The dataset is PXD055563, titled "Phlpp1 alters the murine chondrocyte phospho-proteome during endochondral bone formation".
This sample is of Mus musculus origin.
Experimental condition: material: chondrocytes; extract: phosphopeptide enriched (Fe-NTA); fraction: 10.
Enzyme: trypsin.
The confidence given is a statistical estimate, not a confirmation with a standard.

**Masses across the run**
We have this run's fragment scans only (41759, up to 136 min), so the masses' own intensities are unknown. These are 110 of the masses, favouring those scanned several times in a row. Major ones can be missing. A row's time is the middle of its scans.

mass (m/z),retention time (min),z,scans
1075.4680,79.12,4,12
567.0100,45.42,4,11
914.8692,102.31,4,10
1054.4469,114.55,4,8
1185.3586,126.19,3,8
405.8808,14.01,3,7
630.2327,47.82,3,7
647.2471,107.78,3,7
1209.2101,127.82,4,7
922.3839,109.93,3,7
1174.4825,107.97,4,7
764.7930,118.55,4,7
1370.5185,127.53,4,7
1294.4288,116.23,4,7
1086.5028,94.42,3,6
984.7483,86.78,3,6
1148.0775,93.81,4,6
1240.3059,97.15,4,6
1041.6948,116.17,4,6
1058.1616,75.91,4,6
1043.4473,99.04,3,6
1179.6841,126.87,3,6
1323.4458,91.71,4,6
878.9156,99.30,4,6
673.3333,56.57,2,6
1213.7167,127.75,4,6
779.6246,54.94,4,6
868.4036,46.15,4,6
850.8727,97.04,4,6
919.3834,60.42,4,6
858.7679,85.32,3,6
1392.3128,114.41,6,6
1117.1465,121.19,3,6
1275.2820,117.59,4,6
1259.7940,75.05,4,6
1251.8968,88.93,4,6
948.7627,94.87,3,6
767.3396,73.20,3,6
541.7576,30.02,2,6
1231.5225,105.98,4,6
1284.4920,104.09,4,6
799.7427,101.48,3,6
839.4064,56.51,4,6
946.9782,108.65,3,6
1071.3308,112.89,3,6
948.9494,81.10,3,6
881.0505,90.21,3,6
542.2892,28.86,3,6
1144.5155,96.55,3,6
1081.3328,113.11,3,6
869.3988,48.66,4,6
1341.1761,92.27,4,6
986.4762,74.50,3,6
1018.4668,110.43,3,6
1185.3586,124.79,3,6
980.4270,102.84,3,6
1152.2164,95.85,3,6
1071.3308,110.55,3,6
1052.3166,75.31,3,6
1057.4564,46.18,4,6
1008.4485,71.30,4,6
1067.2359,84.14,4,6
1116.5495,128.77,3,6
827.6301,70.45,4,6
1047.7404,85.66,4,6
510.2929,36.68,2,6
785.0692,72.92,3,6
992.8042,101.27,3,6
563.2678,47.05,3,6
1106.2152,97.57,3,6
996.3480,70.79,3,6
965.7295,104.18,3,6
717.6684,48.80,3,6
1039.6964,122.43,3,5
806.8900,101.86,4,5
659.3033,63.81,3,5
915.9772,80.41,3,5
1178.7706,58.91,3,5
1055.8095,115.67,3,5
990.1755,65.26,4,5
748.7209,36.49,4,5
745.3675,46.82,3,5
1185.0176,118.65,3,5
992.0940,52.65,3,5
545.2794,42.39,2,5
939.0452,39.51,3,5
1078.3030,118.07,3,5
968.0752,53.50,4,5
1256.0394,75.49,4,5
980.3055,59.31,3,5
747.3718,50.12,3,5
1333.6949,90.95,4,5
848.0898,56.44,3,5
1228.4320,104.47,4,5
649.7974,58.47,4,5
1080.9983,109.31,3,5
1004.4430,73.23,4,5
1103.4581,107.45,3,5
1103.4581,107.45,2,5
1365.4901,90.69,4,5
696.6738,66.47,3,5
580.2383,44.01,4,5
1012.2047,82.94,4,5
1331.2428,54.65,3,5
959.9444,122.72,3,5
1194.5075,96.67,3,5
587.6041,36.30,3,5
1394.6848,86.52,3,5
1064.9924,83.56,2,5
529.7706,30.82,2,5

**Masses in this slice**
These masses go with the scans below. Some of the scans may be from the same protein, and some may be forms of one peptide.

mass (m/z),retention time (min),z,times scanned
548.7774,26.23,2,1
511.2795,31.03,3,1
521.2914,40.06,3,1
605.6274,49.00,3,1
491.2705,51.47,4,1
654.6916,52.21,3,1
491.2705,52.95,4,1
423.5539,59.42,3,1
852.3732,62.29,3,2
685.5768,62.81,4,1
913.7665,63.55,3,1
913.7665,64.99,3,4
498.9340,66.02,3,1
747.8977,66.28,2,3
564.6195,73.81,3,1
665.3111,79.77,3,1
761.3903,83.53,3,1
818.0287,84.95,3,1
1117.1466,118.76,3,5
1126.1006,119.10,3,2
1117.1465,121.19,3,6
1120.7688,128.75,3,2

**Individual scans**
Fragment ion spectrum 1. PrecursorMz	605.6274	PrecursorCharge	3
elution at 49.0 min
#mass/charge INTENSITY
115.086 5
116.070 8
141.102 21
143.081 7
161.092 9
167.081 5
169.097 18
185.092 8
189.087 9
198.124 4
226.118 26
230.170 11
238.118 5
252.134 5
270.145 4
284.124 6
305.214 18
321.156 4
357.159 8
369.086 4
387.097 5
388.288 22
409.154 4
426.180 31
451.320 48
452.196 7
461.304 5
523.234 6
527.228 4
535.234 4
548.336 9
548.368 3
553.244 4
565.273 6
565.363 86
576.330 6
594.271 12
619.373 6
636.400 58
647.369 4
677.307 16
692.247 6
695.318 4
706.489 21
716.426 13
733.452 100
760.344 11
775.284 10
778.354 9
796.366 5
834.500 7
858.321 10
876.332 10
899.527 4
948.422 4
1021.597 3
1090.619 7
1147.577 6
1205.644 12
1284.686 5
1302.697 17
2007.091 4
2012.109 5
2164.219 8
Annotation: none made
Possible peptides: no reliable match

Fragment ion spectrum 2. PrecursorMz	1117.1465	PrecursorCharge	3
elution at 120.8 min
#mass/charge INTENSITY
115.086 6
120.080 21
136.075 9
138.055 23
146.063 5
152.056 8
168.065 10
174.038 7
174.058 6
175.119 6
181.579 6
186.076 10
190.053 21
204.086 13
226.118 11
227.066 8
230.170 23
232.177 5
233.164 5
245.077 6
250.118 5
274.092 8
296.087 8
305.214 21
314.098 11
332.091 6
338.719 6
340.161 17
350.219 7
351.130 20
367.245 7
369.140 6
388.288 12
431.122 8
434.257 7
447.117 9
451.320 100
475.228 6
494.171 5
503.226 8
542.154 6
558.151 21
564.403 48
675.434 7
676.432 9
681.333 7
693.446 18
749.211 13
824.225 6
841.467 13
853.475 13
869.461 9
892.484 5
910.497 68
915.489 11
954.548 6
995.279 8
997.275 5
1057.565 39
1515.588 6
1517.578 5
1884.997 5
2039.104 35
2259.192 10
Annotation: 451.320 y1 +K(tmtpro); 564.403 y2 +L; 693.446 y3 +E; 853.475 y4 +C(cam); 910.497 y5 +G; 1057.565 y6 +F; 2039.104 y14; 190.053 b1 +(ac)-M(ox); 675.434 y3-H2O; 892.484 y5-H2O; 749.211 b6-H2O; 995.279 b8-H2O; 226.118 int. PQ; 227.066 int. ED-H2O; 245.077 int. ED; 340.161 int. PQN; 367.245 int. PLR; 494.171 int. FGC(cam)E; 503.226 int. PQNY; 120.080 imm F; 136.075 imm Y; 305.214 tag ion
Possible peptides:
1) (ac)-M(ox)EDSMDMDMS(ph)PLRPQNYLFGC(cam)ELK(tmtpro): uncertain, 40%
2) (ac)-MEDSM(ox)DMDMS(ph)PLRPQNYLFGC(cam)ELK(tmtpro): outside chance, 35%
3) (ac)-MEDSMDM(ox)DMS(ph)PLRPQNYLFGC(cam)ELK(tmtpro): outside chance, 10%
From: Nucleophosmin (Npm1, Q61937)

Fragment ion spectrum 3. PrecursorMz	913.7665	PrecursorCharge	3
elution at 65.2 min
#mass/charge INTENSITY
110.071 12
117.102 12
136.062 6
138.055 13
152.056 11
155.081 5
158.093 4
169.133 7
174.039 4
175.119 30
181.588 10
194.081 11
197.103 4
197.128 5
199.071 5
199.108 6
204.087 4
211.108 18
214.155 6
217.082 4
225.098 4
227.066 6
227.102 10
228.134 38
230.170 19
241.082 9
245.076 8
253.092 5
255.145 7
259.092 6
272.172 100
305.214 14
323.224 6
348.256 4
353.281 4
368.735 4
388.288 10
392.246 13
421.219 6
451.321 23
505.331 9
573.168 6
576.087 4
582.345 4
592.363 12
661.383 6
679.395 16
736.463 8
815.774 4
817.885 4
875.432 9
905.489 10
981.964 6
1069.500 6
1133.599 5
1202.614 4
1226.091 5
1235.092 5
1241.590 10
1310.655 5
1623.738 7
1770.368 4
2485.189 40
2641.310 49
Annotation: 175.119 y1 +R; 736.463 y3 +K(tmtpro)E; 368.735 y3++; 1310.655 y8; 392.246 b1 +(tmtpro)-S; 505.331 b2 +L; 592.363 b3 +S; 679.395 b4 +S; 905.489 b6 +PE; 1133.599 b8 +LD; 158.093 y1-NH3; 1623.738 y11-H3PO4; 981.964 y14-H3PO4++; 661.383 b4-H2O; 1202.614 b9-H3PO4; 305.214 tag ion
Possible peptides:
1) (tmtpro)-SLSSPELDS(ph)ESEENDK(tmtpro)ER: probable, 95%
From: Leucine-rich repeats and immunoglobulin-like domains protein 3 (Lrig3, Q6P1C6)

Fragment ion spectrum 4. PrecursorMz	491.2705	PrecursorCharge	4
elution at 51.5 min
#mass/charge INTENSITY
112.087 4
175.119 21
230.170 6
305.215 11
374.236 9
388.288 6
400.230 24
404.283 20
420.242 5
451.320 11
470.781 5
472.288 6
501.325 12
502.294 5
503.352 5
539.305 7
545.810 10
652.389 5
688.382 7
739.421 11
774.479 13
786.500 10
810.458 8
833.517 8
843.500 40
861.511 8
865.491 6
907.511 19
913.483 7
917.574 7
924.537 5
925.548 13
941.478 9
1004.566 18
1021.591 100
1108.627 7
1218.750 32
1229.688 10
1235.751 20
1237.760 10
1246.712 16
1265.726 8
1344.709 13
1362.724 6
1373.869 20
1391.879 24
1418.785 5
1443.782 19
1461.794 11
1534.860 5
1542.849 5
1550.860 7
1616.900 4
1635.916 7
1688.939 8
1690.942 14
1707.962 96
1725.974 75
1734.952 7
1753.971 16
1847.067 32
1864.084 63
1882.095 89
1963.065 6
Annotation: 175.119 y1 +R; 400.230 y3 +PQ; 924.537 y8; 1021.591 y9 +P; 404.283 b1 +(tmtpro)-V; 503.352 b2 +V; 774.479 b4 +DR; 941.478 b5 +S(ph); 539.305 y4-NH3; 652.389 y5-NH3; 739.421 y6-NH3; 810.458 y7-NH3; 907.511 y8-NH3; 1004.566 y9-NH3; 502.294 y9-H2O++; 545.810 y10-H3PO4++; 1246.712 y11-H3PO4; 843.500 b5-H3PO4; 470.781 b6-H3PO4++; 913.483 a5; 112.087 imm R-NH3; 305.215 tag ion
Possible peptides:
1) (tmtpro)-VVDRS(ph)PPASLRPQR: secure, 99%
From: Tyrosyl-DNA phosphodiesterase 1 (Tdp1, Q8BJ37)

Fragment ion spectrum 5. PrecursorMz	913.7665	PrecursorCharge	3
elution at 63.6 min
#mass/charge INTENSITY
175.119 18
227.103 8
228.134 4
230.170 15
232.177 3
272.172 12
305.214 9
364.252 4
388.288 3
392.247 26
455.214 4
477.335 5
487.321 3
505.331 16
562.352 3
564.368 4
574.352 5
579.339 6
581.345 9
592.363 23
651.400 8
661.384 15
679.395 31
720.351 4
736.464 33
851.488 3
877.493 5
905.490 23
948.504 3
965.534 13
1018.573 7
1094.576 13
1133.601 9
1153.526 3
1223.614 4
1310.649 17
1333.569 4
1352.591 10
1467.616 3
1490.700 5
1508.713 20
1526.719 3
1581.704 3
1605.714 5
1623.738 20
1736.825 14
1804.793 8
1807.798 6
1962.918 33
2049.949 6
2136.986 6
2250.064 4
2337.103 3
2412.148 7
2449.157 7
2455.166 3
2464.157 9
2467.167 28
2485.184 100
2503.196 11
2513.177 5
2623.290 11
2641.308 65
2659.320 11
Same precursor as scan 3, but 2 min earlier. Recurring here: that scan's b2, b3, b4, b6, b8, y1, y3 and y8.
Annotation: 175.119 y1 +R; 736.464 y3 +K(tmtpro)E; 851.488 y4 +D; 965.534 y5 +N; 1094.576 y6 +E; 1223.614 y7 +E; 1310.649 y8 +S; 720.351 y9++ +E; 392.247 b1 +(tmtpro)-S; 505.331 b2 +L; 592.363 b3 +S; 679.395 b4 +S; 905.490 b6 +PE; 1018.573 b7 +L; 1133.601 b8 +D; 948.504 y5-NH3; 1508.713 y10-H3PO4; 1623.738 y11-H3PO4; 1736.825 y12-H3PO4; 1962.918 y14-H3PO4; 2049.949 y15-H3PO4; 2136.986 y16-H3PO4; 2250.064 y17-H3PO4; 487.321 b2-H2O; 574.352 b3-H2O; 661.384 b4-H2O; 364.252 a1; 477.335 a2; 564.368 a3; 651.400 a4; 877.493 a6; 227.103 int. PE; 455.214 int. PELD; 562.352 int. K(tmtpro)E; 305.214 tag ion
Possible peptides:
1) (tmtpro)-SLSSPELDS(ph)ESEENDK(tmtpro)ER: secure, 98%
From: Leucine-rich repeats and immunoglobulin-like domains protein 3 (Lrig3, Q6P1C6)

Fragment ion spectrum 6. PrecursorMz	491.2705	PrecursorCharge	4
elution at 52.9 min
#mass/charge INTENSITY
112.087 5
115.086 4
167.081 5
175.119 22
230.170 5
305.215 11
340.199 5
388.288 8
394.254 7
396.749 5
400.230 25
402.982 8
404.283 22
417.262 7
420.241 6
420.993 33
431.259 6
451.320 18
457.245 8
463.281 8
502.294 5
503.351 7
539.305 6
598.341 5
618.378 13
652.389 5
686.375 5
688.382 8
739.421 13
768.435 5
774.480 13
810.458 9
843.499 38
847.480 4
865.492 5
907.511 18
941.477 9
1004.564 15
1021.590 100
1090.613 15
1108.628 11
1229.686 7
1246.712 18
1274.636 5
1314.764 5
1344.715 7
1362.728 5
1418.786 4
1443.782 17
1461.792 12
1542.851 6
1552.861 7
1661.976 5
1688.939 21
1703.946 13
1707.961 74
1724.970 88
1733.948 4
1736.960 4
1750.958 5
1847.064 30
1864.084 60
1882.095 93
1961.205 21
Same precursor as scan 4. Shared peaks include that scan's b1, b2, b4, b5, y1, y3 and y9.
Annotation: 175.119 y1 +R; 400.230 y3 +PQ; 1021.590 y9; 404.283 b1 +(tmtpro)-V; 503.351 b2 +V; 618.378 b3 +D; 774.480 b4 +R; 941.477 b5 +S(ph); 539.305 y4-NH3; 652.389 y5-NH3; 739.421 y6-NH3; 810.458 y7-NH3; 907.511 y8-NH3; 1004.564 y9-NH3; 502.294 y9-H2O++; 1090.613 y10-H3PO4; 1246.712 y11-H3PO4; 843.499 b5-H3PO4; 598.341 b9-H3PO4++; 112.087 imm R-NH3; 305.215 tag ion
Possible peptides:
1) (tmtpro)-VVDRS(ph)PPASLRPQR: secure, 99%
From: Tyrosyl-DNA phosphodiesterase 1 (Tdp1, Q8BJ37)

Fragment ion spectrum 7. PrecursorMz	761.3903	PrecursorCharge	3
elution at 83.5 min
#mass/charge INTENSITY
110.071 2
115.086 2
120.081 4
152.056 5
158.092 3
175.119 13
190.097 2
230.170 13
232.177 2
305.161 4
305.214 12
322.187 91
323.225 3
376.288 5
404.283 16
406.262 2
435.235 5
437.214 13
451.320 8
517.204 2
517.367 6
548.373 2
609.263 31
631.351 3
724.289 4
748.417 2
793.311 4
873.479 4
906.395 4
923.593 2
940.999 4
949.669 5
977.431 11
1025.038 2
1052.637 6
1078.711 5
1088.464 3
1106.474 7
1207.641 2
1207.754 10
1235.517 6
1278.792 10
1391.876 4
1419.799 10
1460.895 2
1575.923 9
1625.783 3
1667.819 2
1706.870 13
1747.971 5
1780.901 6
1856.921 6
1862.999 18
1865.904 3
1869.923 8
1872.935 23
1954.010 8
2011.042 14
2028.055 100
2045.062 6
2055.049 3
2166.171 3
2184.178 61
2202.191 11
Annotation: 175.119 y1 +R; 322.187 y2 +F; 437.214 y3 +D; 609.263 y5 +GD; 724.289 y6 +D; 404.283 b1 +(tmtpro)-V; 517.367 b2 +L; 949.669 b3 +K(tmtpro); 1078.711 b4 +E; 1207.754 b5 +E; 1278.792 b6 +A; 1391.876 b7 +L; 158.092 y1-NH3; 305.161 y2-NH3; 793.311 y7-H3PO4; 906.395 y8-H3PO4; 977.431 y9-H3PO4; 1106.474 y10-H3PO4; 1235.517 y11-H3PO4; 1667.819 y12-H3PO4; 1780.901 y13-H3PO4; 1460.895 b8-H3PO4; 1575.923 b9-H3PO4; 1747.971 b11-H3PO4; 1862.999 b12-H3PO4; 376.288 a1; 120.081 imm F; 305.214 tag ion
Possible peptides:
1) (tmtpro)-VLK(tmtpro)EEALS(ph)DGDDFR: secure, 99%
From: DNA repair protein complementing XP-C cells homolog (Xpc, P51612)

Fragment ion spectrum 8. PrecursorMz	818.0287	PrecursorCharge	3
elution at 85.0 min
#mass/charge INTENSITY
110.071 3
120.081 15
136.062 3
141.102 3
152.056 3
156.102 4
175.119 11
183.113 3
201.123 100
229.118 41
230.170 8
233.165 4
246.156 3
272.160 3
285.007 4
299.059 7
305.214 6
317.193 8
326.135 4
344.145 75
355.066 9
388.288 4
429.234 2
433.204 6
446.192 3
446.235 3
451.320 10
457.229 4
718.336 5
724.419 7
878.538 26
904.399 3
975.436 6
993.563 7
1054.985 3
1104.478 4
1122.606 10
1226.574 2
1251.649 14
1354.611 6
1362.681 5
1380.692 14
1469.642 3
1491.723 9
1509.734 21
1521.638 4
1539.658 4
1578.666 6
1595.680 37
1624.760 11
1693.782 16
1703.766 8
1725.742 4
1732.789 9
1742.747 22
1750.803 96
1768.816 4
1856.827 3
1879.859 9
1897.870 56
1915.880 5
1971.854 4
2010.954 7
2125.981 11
Annotation: none made
Possible peptides: not identified

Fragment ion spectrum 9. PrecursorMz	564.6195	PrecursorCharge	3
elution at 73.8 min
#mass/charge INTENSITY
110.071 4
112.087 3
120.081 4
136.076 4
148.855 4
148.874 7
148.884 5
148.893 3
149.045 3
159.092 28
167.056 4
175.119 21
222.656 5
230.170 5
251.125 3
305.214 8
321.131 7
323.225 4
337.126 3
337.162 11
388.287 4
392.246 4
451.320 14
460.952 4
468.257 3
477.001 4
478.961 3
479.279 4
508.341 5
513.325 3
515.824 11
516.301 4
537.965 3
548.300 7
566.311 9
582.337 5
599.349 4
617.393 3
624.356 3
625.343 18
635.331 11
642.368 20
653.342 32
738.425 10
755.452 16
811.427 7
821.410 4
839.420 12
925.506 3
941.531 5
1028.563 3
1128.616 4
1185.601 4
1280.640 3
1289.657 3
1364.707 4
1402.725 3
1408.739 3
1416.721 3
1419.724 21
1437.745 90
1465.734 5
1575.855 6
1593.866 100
Annotation: 175.119 y1 +R; 222.656 y3++ +LR; 392.246 b1 +(tmtpro)-S; 479.279 b2 +S; 566.311 b3 +S; 653.342 b4 +S; 839.420 b5 +W; 513.325 y4-H3PO4; 642.368 y5-H3PO4; 755.452 y6-H3PO4; 941.531 y7-H3PO4; 1028.563 y8-H3PO4; 548.300 b3-H2O; 635.331 b4-H2O; 821.410 b5-H2O; 625.343 a4; 811.427 a5; 112.087 imm R-NH3; 159.092 imm W; 305.214 tag ion
Possible peptides:
1) (tmtpro)-SSSSWIES(ph)LRR: secure, 99%
From: Phospholipid-transporting ATPase ID (Atp8b2, P98199)

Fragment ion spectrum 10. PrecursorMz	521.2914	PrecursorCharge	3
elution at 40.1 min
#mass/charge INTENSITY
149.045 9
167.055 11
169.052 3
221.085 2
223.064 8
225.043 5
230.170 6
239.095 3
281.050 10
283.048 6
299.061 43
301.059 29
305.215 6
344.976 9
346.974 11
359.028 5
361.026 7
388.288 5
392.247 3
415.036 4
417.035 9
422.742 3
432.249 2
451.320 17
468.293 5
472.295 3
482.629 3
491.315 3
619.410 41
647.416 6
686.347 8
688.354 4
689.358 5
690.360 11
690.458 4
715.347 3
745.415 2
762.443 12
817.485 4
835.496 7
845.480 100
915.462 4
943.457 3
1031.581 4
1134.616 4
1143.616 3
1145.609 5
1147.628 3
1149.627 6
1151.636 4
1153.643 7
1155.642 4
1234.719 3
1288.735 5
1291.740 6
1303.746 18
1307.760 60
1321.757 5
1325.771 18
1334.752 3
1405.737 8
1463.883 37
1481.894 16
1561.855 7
Annotation: 451.320 y1 +K(tmtpro); 619.410 y3 +PA; 392.247 b1 +(tmtpro)-S; 491.315 b2 +V; 647.416 b3 +R; 762.443 b4 +D; 943.457 b5 +T(ph); 745.415 b4-NH3; 845.480 b5-H3PO4; 915.462 a5; 1561.855 parent; 305.215 tag ion
Possible peptides:
1) (tmtpro)-SVRDT(ph)PAK(tmtpro): secure, 99%
From: Nucleophosmin (Npm1, Q61937)

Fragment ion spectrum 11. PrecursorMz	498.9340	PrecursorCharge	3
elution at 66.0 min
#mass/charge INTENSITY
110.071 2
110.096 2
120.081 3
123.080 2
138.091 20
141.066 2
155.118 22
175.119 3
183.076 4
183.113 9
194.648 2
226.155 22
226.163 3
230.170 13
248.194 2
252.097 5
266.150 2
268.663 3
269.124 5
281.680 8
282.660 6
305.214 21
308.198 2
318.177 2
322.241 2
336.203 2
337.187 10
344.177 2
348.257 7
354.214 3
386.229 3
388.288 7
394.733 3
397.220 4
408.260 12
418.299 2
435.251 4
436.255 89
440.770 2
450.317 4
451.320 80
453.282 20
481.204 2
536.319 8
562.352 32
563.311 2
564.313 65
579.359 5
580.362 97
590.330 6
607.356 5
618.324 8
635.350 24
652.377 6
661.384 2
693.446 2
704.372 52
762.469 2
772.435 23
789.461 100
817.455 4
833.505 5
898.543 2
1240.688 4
Annotation: 451.320 y1 +K(tmtpro); 226.163 y1++; 580.362 y2 +E; 693.446 y3 +I; 436.255 b1 +(tmtpro)-M; 564.313 b2 +Q; 635.350 b3 +A; 562.352 y2-H2O; 281.680 y2-H2O++; 762.469 y4-H3PO4; 833.505 y5-H3PO4; 618.324 b3-NH3; 704.372 b4-H3PO4; 817.455 b5-H3PO4; 408.260 a1; 536.319 a2; 607.356 a3; 305.214 tag ion
Possible peptides:
1) (tmtpro)-MQAS(ph)IEK(tmtpro): secure, 99%
From: Nucleophosmin (Npm1, Q61937)

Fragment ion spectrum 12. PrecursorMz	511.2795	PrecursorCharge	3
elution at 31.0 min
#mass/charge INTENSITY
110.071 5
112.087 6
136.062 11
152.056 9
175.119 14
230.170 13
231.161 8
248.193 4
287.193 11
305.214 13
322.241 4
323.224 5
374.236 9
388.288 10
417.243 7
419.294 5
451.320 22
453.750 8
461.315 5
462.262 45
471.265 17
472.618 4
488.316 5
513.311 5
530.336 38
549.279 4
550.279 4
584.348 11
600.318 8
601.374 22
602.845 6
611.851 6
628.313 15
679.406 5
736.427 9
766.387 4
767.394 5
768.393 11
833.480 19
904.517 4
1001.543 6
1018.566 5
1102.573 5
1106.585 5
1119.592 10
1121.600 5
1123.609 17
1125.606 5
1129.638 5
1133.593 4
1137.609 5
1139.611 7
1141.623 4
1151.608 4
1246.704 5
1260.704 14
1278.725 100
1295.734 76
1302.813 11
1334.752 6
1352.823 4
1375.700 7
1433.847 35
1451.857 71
Annotation: 451.320 y1 +K(tmtpro); 679.406 y4 +GGN; 736.427 y5 +G; 833.480 y6 +P; 417.243 y6++; 904.517 y7 +A; 461.315 b1 +(tmtpro)-R; 231.161 b1++; 628.313 b2 +S(ph); 530.336 b2-H3PO4; 601.374 b3-H3PO4; 600.318 a2; 112.087 imm R-NH3; 305.214 tag ion
Possible peptides:
1) (tmtpro)-RS(ph)APGGGNK(tmtpro): secure, 99%
From: Nucleophosmin (Npm1, Q61937)

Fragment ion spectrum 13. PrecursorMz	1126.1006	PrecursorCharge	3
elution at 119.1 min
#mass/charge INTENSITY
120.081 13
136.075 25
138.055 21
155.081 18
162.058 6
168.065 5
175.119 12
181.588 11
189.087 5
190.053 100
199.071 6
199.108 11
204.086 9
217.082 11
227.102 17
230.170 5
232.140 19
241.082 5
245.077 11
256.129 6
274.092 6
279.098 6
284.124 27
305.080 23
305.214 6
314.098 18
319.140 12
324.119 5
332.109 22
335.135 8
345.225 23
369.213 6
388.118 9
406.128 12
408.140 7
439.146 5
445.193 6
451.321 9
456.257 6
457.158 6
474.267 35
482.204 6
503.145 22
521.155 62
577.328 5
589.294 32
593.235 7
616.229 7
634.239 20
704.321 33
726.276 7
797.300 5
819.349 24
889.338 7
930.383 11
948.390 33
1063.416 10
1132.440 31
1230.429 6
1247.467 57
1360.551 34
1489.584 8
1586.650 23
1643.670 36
Annotation: 175.119 y1 +R; 232.140 y2 +G; 345.225 y3 +L; 474.267 y4 +E; 589.294 y5 +D; 704.321 y6 +D; 819.349 y7 +D; 948.390 y8 +E; 1063.416 y9 +D; 190.053 b1 +(ac)-M(ox); 305.080 b2 +D; 406.128 b3 +T; 521.155 b4 +D; 634.239 b5 +L; 797.300 b6 +Y; 456.257 y4-H2O; 930.383 y8-H2O; 1132.440 y10-H3PO4; 1247.467 y11-H3PO4; 1360.551 y12-H3PO4; 1489.584 y13-H3PO4; 1586.650 y14-H3PO4; 1643.670 y15-H3PO4; 241.082 b2-CH4SO; 388.118 b3-H2O; 457.158 b4-CH4SO; 503.145 b4-H2O; 616.229 b5-H2O; 162.058 a1; 155.081 int. GP; 189.087 int. DT-CO; 199.071 int. DT-H2O; 199.108 int. PE-CO; 217.082 int. DT; 227.102 int. PE; 245.077 int. DE; 279.098 int. YD; 284.124 int. GPE; 314.098 int. DTD-H2O; 319.140 int. FGN; 332.109 int. DTD; 335.135 int. GNY; 408.140 int. YDE; 445.193 int. DTDL; 482.204 int. FGNY; 120.081 imm F; 136.075 imm Y
Possible peptides:
1) (ac)-M(ox)DTDLYDEFGNYIGPELDS(ph)DEDDDELGR: secure, 99%
From: 116 kDa U5 small nuclear ribonucleoprotein component (Eftud2, O08810)

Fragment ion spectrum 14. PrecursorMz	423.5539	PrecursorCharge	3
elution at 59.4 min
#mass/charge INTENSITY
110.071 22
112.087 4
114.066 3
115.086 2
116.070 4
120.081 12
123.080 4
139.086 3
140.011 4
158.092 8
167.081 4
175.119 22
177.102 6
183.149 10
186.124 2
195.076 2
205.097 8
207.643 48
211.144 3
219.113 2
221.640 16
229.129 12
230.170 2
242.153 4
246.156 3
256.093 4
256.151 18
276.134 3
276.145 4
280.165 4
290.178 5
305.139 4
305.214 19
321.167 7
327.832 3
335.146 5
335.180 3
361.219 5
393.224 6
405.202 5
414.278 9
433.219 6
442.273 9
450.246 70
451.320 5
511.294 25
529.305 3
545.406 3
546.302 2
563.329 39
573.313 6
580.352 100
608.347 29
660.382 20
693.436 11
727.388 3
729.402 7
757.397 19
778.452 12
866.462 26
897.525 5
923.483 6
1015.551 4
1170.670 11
Annotation: 175.119 y1 +R; 246.156 y2 +A; 393.224 y3 +F; 450.246 y4 +G; 563.329 y5 +L; 660.382 y6 +P; 442.273 b1 +(tmtpro)-H; 221.640 b1++; 305.139 b2++ +S(ph); 158.092 y1-NH3; 229.129 y2-NH3; 433.219 y4-NH3; 546.302 y5-NH3; 729.402 y7-H3PO4; 511.294 b2-H3PO4; 256.151 b2-H3PO4++; 608.347 b3-H3PO4; 361.219 b4-H3PO4++; 778.452 b5-H3PO4; 414.278 a1; 177.102 int. GF-CO; 183.149 int. PL-CO; 205.097 int. GF; 211.144 int. PL; 219.113 int. FA; 276.134 int. GFA; 110.071 imm H; 112.087 imm R-NH3; 120.081 imm F; 305.214 tag ion
Possible peptides:
1) (tmtpro)-HS(ph)PLGFAR: secure, 99%
From: Protocadherin Fat 4 (Fat4, Q2PZL6)

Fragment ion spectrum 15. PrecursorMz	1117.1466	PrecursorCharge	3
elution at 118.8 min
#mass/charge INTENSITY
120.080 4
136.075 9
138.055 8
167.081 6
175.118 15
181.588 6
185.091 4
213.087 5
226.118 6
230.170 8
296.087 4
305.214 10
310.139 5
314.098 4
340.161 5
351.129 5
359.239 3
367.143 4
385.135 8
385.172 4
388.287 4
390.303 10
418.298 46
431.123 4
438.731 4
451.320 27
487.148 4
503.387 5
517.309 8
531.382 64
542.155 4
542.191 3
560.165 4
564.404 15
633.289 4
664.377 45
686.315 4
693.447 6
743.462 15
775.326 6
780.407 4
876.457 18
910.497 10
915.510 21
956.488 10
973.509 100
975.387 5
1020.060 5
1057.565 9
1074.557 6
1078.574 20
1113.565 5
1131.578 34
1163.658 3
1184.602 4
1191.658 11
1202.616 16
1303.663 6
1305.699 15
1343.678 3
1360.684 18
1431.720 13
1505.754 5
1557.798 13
Annotation: 451.320 y1 +K(tmtpro); 564.404 y2 +L; 693.447 y3 +E; 910.497 y5 +GC(cam); 1057.565 y6 +F; 1020.060 y14++; 1557.798 y10-H2O; 487.148 b4-H2O; 120.080 imm F; 136.075 imm Y; 305.214 tag ion
Possible peptides:
1) (ac)-MEDSM(ox)DMDMS(ph)PLRPQNYLFGC(cam)ELK(tmtpro): uncertain, 45%
2) (ac)-MEDS(ph)M(ox)DMDMSPLRPQNYLFGC(cam)ELK(tmtpro): outside chance, 15%
3) (ac)-MEDS(ph)MDM(ox)DMSPLRPQNYLFGC(cam)ELK(tmtpro): outside chance, 15%
4) (ac)-MEDS(ph)MDMDM(ox)SPLRPQNYLFGC(cam)ELK(tmtpro): outside chance, 15%
From: Nucleophosmin (Npm1, Q61937)

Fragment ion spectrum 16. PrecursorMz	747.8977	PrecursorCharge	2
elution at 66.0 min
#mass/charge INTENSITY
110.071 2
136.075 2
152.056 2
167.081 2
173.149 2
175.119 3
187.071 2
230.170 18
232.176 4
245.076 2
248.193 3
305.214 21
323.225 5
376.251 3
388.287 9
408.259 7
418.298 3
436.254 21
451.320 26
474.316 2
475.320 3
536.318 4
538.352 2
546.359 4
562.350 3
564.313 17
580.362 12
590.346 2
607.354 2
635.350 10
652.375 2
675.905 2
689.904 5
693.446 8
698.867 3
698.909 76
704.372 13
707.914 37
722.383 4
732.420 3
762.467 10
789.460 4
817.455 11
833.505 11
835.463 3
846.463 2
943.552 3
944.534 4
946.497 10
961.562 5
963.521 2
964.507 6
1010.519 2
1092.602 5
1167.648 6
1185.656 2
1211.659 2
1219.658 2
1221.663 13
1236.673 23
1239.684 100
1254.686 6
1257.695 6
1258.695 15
The same neutral mass as scan 11, in a different charge state and at about the same time. Recurring here: that scan's b1, b2, b3, y1, y2 and y3.
Annotation: 451.320 y1 +K(tmtpro); 580.362 y2 +E; 693.446 y3 +I; 436.254 b1 +(tmtpro)-M; 564.313 b2 +Q; 635.350 b3 +A; 562.350 y2-H2O; 762.467 y4-H3PO4; 833.505 y5-H3PO4; 961.562 y6-H3PO4; 704.372 b4-H3PO4; 817.455 b5-H3PO4; 946.497 b6-H3PO4; 408.259 a1; 536.318 a2; 607.354 a3; 698.909 parent-H3PO4++; 305.214 tag ion
Possible peptides:
1) (tmtpro)-MQAS(ph)IEK(tmtpro): secure, 99%
From: Nucleophosmin (Npm1, Q61937)

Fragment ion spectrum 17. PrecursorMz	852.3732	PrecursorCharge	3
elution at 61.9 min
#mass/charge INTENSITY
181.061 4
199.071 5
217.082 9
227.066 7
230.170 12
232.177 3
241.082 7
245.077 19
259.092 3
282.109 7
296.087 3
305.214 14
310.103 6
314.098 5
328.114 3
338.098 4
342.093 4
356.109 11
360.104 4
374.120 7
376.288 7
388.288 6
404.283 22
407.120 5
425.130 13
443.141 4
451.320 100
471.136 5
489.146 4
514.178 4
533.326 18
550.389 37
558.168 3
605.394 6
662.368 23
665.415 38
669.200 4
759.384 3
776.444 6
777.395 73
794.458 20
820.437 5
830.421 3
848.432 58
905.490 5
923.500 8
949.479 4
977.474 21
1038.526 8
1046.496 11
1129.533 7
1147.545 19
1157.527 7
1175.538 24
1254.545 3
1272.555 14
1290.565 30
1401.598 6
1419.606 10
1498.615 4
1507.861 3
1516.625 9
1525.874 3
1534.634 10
Annotation: 451.320 y1 +K(tmtpro); 550.389 y2 +V; 665.415 y3 +D; 794.458 y4 +E; 923.500 y5 +E; 1038.526 y6 +D; 404.283 b1 +(tmtpro)-V; 533.326 b2 +E; 662.368 b3 +E; 777.395 b4 +D; 848.432 b5 +A; 977.474 b6 +E; 776.444 y4-H2O; 905.490 y5-H2O; 759.384 b4-H2O; 830.421 b5-H2O; 1046.496 b7-H3PO4; 1175.538 b8-H3PO4; 1290.565 b9-H3PO4; 1419.606 b10-H3PO4; 1534.634 b11-H3PO4; 376.288 a1; 820.437 a5; 949.479 a6; 217.082 int. ED-CO; 227.066 int. ED-H2O; 241.082 int. EE-H2O; 245.077 int. ED; 259.092 int. EE; 342.093 int. DED-H2O; 356.109 int. EED-H2O; 360.104 int. DED; 374.120 int. EED; 489.146 int. EDED; 305.214 tag ion
Possible peptides:
1) (tmtpro)-VEEDAES(ph)EDEDEEDVK(tmtpro): secure, 99%
From: Nucleophosmin (Npm1, Q61937)

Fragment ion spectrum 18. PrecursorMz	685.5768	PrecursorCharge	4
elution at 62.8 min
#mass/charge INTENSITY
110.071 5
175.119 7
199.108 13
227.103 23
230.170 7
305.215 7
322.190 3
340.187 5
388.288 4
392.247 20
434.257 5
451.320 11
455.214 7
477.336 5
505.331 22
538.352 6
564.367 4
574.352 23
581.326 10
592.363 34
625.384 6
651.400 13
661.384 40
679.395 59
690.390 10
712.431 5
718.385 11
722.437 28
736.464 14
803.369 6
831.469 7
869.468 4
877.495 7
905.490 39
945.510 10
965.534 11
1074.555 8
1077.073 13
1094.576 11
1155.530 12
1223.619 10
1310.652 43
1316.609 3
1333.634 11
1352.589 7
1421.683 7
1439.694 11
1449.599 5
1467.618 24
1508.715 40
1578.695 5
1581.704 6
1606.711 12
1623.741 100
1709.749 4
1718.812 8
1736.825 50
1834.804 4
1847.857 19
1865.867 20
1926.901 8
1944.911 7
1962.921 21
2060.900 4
The same neutral mass as scan 3, in a different charge state, but 2 min earlier. Recurring here: that scan's b1, b2, b3, b4, b6, y1, y3 and y8.
Annotation: 175.119 y1 +R; 736.464 y3 +K(tmtpro)E; 965.534 y5 +ND; 1094.576 y6 +E; 1223.619 y7 +E; 1310.652 y8 +S; 1439.694 y9 +E; 1834.804 y12 +LDS(ph); 2060.900 y14 +PE; 392.247 b1 +(tmtpro)-S; 505.331 b2 +L; 592.363 b3 +S; 679.395 b4 +S; 905.490 b6 +PE; 1421.683 y9-H2O; 1508.715 y10-H3PO4; 1623.741 y11-H3PO4; 1736.825 y12-H3PO4; 1865.867 y13-H3PO4; 1962.921 y14-H3PO4; 574.352 b3-H2O; 661.384 b4-H2O; 477.336 a2; 564.367 a3; 651.400 a4; 877.495 a6; 199.108 int. PE-CO; 227.103 int. PE; 340.187 int. PEL; 455.214 int. PELD; 305.215 tag ion
Possible peptides:
1) (tmtpro)-SLSSPELDS(ph)ESEENDK(tmtpro)ER: secure, 98%
From: Leucine-rich repeats and immunoglobulin-like domains protein 3 (Lrig3, Q6P1C6)
Likely co-fragmented peptide: (tmtpro)-EFHLNESGDPSSK(tmtpro)/3 at m/z 685.69, with 451.320 y1; 538.352 y2; 581.326 b2; 625.384 y3; 718.385 b3; 722.437 y4; 831.469 b4; 945.510 b5; 1074.555 b6; 1333.634 b9

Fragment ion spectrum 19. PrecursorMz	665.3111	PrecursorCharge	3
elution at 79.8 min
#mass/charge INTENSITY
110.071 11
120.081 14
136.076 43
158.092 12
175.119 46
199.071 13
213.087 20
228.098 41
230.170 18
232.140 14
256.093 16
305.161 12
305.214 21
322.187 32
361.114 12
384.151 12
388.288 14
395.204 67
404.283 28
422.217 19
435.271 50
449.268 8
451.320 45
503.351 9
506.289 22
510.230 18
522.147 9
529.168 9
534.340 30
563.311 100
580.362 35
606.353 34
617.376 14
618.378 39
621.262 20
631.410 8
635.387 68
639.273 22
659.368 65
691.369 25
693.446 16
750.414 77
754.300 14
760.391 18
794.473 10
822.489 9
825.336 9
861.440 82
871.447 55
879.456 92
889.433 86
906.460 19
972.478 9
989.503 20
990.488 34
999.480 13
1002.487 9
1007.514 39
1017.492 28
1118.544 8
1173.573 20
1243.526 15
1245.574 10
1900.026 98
Annotation: 175.119 y1 +R; 322.187 y2 +F; 435.271 y3 +L; 534.340 y4 +V; 635.387 y5 +T; 750.414 y6 +D; 879.456 y7 +E; 1007.514 y8 +Q; 449.268 b2 +(tmtpro)-GS; 506.289 b3 +G; 563.311 b4 +G; 691.369 b6 +AG; 158.092 y1-NH3; 305.161 y2-NH3; 617.376 y5-H2O; 861.440 y7-H2O; 989.503 y8-H2O; 990.488 y8-NH3; 1118.544 y9-H2O; 760.391 b7-H3PO4; 889.433 b8-H3PO4; 1017.492 b9-H3PO4; 120.081 imm F; 305.214 tag ion
Possible peptides:
1) (tmtpro)-GSGGAGS(ph)EQEDTVLFR: secure, 99%
From: Survival motor neuron protein (Smn1, P97801)

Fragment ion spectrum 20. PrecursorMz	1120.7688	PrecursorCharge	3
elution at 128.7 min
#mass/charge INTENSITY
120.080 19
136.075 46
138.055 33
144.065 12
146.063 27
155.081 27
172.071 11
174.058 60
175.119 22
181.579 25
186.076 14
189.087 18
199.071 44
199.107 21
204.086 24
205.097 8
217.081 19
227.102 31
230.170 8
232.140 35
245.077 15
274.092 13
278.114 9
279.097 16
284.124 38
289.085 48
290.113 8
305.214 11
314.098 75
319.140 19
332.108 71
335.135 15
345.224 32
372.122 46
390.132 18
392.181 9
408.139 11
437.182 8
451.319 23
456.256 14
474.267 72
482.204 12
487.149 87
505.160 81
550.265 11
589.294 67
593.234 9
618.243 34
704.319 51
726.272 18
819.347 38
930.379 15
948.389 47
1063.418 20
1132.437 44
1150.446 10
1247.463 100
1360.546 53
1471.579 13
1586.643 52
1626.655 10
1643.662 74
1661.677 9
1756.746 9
Against scan 13, the neutral mass is about 16.00 Da lighter. Shared peaks include that scan's y2, y3, y4, y5, y6, y7, y8 and y9. Moved by the same mass: scan 13's b1 to 174.058, b2 to 289.085, b3 to 390.132, b4 to 505.160, b5 to 618.243.
Annotation: 175.119 y1 +R; 232.140 y2 +G; 345.224 y3 +L; 474.267 y4 +E; 589.294 y5 +D; 704.319 y6 +D; 819.347 y7 +D; 948.389 y8 +E; 1063.418 y9 +D; 174.058 b1 +(ac)-M; 289.085 b2 +D; 390.132 b3 +T; 505.160 b4 +D; 618.243 b5 +L; 456.256 y4-H2O; 930.379 y8-H2O; 1132.437 y10-H3PO4; 1247.463 y11-H3PO4; 1360.546 y12-H3PO4; 1586.643 y14-H3PO4; 1643.662 y15-H3PO4; 1756.746 y16-H3PO4; 372.122 b3-H2O; 487.149 b4-H2O; 146.063 a1; 155.081 int. GP; 172.071 int. GN; 189.087 int. DT-CO; 199.071 int. DT-H2O; 199.107 int. PE-CO; 205.097 int. FG; 217.081 int. DT; 227.102 int. PE; 245.077 int. DE; 278.114 int. NY; 279.097 int. YD; 284.124 int. GPE; 314.098 int. DTD-H2O; 319.140 int. FGN; 332.108 int. DTD; 335.135 int. GNY; 392.181 int. DLY; 408.139 int. YDE; 482.204 int. FGNY; 120.080 imm F; 136.075 imm Y
Possible peptides:
1) (ac)-MDTDLYDEFGNYIGPELDS(ph)DEDDDELGR: secure, 99%
From: 116 kDa U5 small nuclear ribonucleoprotein component (Eftud2, O08810)

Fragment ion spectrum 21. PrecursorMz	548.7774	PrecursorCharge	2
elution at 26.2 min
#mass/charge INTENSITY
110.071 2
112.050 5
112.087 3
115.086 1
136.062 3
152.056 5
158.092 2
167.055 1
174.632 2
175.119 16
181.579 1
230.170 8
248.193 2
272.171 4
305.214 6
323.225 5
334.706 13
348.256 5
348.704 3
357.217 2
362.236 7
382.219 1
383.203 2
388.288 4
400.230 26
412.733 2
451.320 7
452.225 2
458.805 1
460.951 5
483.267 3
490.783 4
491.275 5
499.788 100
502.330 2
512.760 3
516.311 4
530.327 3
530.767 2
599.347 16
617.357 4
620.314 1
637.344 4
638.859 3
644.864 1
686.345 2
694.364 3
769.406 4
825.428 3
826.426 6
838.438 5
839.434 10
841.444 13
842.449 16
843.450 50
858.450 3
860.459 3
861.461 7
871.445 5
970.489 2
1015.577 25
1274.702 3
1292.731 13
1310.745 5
Annotation: 175.119 y1 +R; 400.230 y3 +PQ; 362.236 b1 +(tmtpro)-G; 530.327 b3 +PA; 158.092 y1-NH3; 382.219 y3-H2O; 383.203 y3-NH3; 637.344 y6-H3PO4; 599.347 b4-H3PO4; 502.330 a3; 499.788 parent-H3PO4++; 112.087 imm R-NH3; 305.214 tag ion
Possible peptides:
1) (tmtpro)-GPAS(ph)PQR: outside chance, 30%
From: TMF-regulated nuclear protein 1 (Trnp1, Q80ZI1), if the peptide is right

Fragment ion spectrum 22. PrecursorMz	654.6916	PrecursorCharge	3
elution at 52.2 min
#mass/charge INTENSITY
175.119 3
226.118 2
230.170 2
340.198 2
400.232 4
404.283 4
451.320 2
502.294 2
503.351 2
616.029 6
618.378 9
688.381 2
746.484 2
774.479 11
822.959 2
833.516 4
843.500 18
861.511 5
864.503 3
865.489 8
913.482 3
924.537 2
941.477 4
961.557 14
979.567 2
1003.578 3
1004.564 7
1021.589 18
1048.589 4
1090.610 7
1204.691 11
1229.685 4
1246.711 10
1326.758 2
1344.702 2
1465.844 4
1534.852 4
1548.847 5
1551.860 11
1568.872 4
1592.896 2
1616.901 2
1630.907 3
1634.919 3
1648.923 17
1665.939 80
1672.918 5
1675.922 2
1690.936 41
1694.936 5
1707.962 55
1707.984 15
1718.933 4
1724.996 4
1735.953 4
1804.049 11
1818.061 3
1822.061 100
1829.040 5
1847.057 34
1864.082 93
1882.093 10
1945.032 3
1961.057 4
The same neutral mass as scan 4, at another charge. Recurring here: that scan's b1, b2, b4, b5, y1, y3, y8 and y9.
Annotation: 175.119 y1 +R; 400.232 y3 +PQ; 924.537 y8; 1021.589 y9 +P; 404.283 b1 +(tmtpro)-V; 503.351 b2 +V; 618.378 b3 +D; 774.479 b4 +R; 941.477 b5 +S(ph); 1003.578 y9-H2O; 1004.564 y9-NH3; 502.294 y9-H2O++; 1090.610 y10-H3PO4; 1246.711 y11-H3PO4; 843.500 b5-H3PO4; 746.484 a4; 913.482 a5
Possible peptides:
1) (tmtpro)-VVDRS(ph)PPASLRPQR: probable, 90%
From: Tyrosyl-DNA phosphodiesterase 1 (Tdp1, Q8BJ37)

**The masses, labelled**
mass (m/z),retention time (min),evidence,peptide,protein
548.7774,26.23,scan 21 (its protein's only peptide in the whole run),(tmtpro)-GPAS(ph)PQR (only a guess),"Trnp1, if the peptide is right (rests on one peptide)"
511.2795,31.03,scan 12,(tmtpro)-RS(ph)APGGGNK(tmtpro),Npm1
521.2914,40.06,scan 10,(tmtpro)-SVRDT(ph)PAK(tmtpro),Npm1
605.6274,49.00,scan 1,unknown,-
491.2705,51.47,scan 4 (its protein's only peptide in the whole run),(tmtpro)-VVDRS(ph)PPASLRPQR,Tdp1 (rests on one peptide)
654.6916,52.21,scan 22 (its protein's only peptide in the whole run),(tmtpro)-VVDRS(ph)PPASLRPQR,Tdp1 (rests on one peptide)
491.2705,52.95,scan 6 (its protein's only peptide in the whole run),(tmtpro)-VVDRS(ph)PPASLRPQR,Tdp1 (rests on one peptide)
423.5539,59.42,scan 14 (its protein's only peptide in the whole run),(tmtpro)-HS(ph)PLGFAR,Fat4 (rests on one peptide)
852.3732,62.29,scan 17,(tmtpro)-VEEDAES(ph)EDEDEEDVK(tmtpro),Npm1
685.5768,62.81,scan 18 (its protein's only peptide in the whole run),(tmtpro)-SLSSPELDS(ph)ESEENDK(tmtpro)ER,Lrig3 (rests on one peptide)
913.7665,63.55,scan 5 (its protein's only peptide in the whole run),(tmtpro)-SLSSPELDS(ph)ESEENDK(tmtpro)ER,Lrig3 (rests on one peptide)
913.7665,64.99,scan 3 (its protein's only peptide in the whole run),(tmtpro)-SLSSPELDS(ph)ESEENDK(tmtpro)ER,Lrig3 (rests on one peptide)
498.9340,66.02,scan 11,(tmtpro)-MQAS(ph)IEK(tmtpro),Npm1
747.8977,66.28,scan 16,(tmtpro)-MQAS(ph)IEK(tmtpro),Npm1
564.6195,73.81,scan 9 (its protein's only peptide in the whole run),(tmtpro)-SSSSWIES(ph)LRR,Atp8b2 (rests on one peptide)
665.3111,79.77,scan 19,(tmtpro)-GSGGAGS(ph)EQEDTVLFR,Smn1
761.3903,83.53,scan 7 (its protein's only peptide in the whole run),(tmtpro)-VLK(tmtpro)EEALS(ph)DGDDFR,Xpc (rests on one peptide)
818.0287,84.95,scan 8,unknown,-
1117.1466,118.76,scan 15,(ac)-MEDSM(ox)DMDMS(ph)PLRPQNYLFGC(cam)ELK(tmtpro) (site uncertain),Npm1
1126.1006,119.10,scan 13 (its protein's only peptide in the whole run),(ac)-M(ox)DTDLYDEFGNYIGPELDS(ph)DEDDDELGR,Eftud2 (rests on one peptide)
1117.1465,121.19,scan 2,(ac)-M(ox)EDSMDMDMS(ph)PLRPQNYLFGC(cam)ELK(tmtpro) (site uncertain),Npm1
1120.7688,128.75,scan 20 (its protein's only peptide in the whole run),(ac)-MDTDLYDEFGNYIGPELDS(ph)DEDDDELGR,Eftud2 (rests on one peptide)

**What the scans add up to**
- Scans 2, 10, 11, 12, 15, 16 and 17: 5 peptides of Nucleophosmin (Npm1, Q61937). These scans cover residues 1-24, 119-134, 142-150, 194-201 and 249-255 of its 292 residues.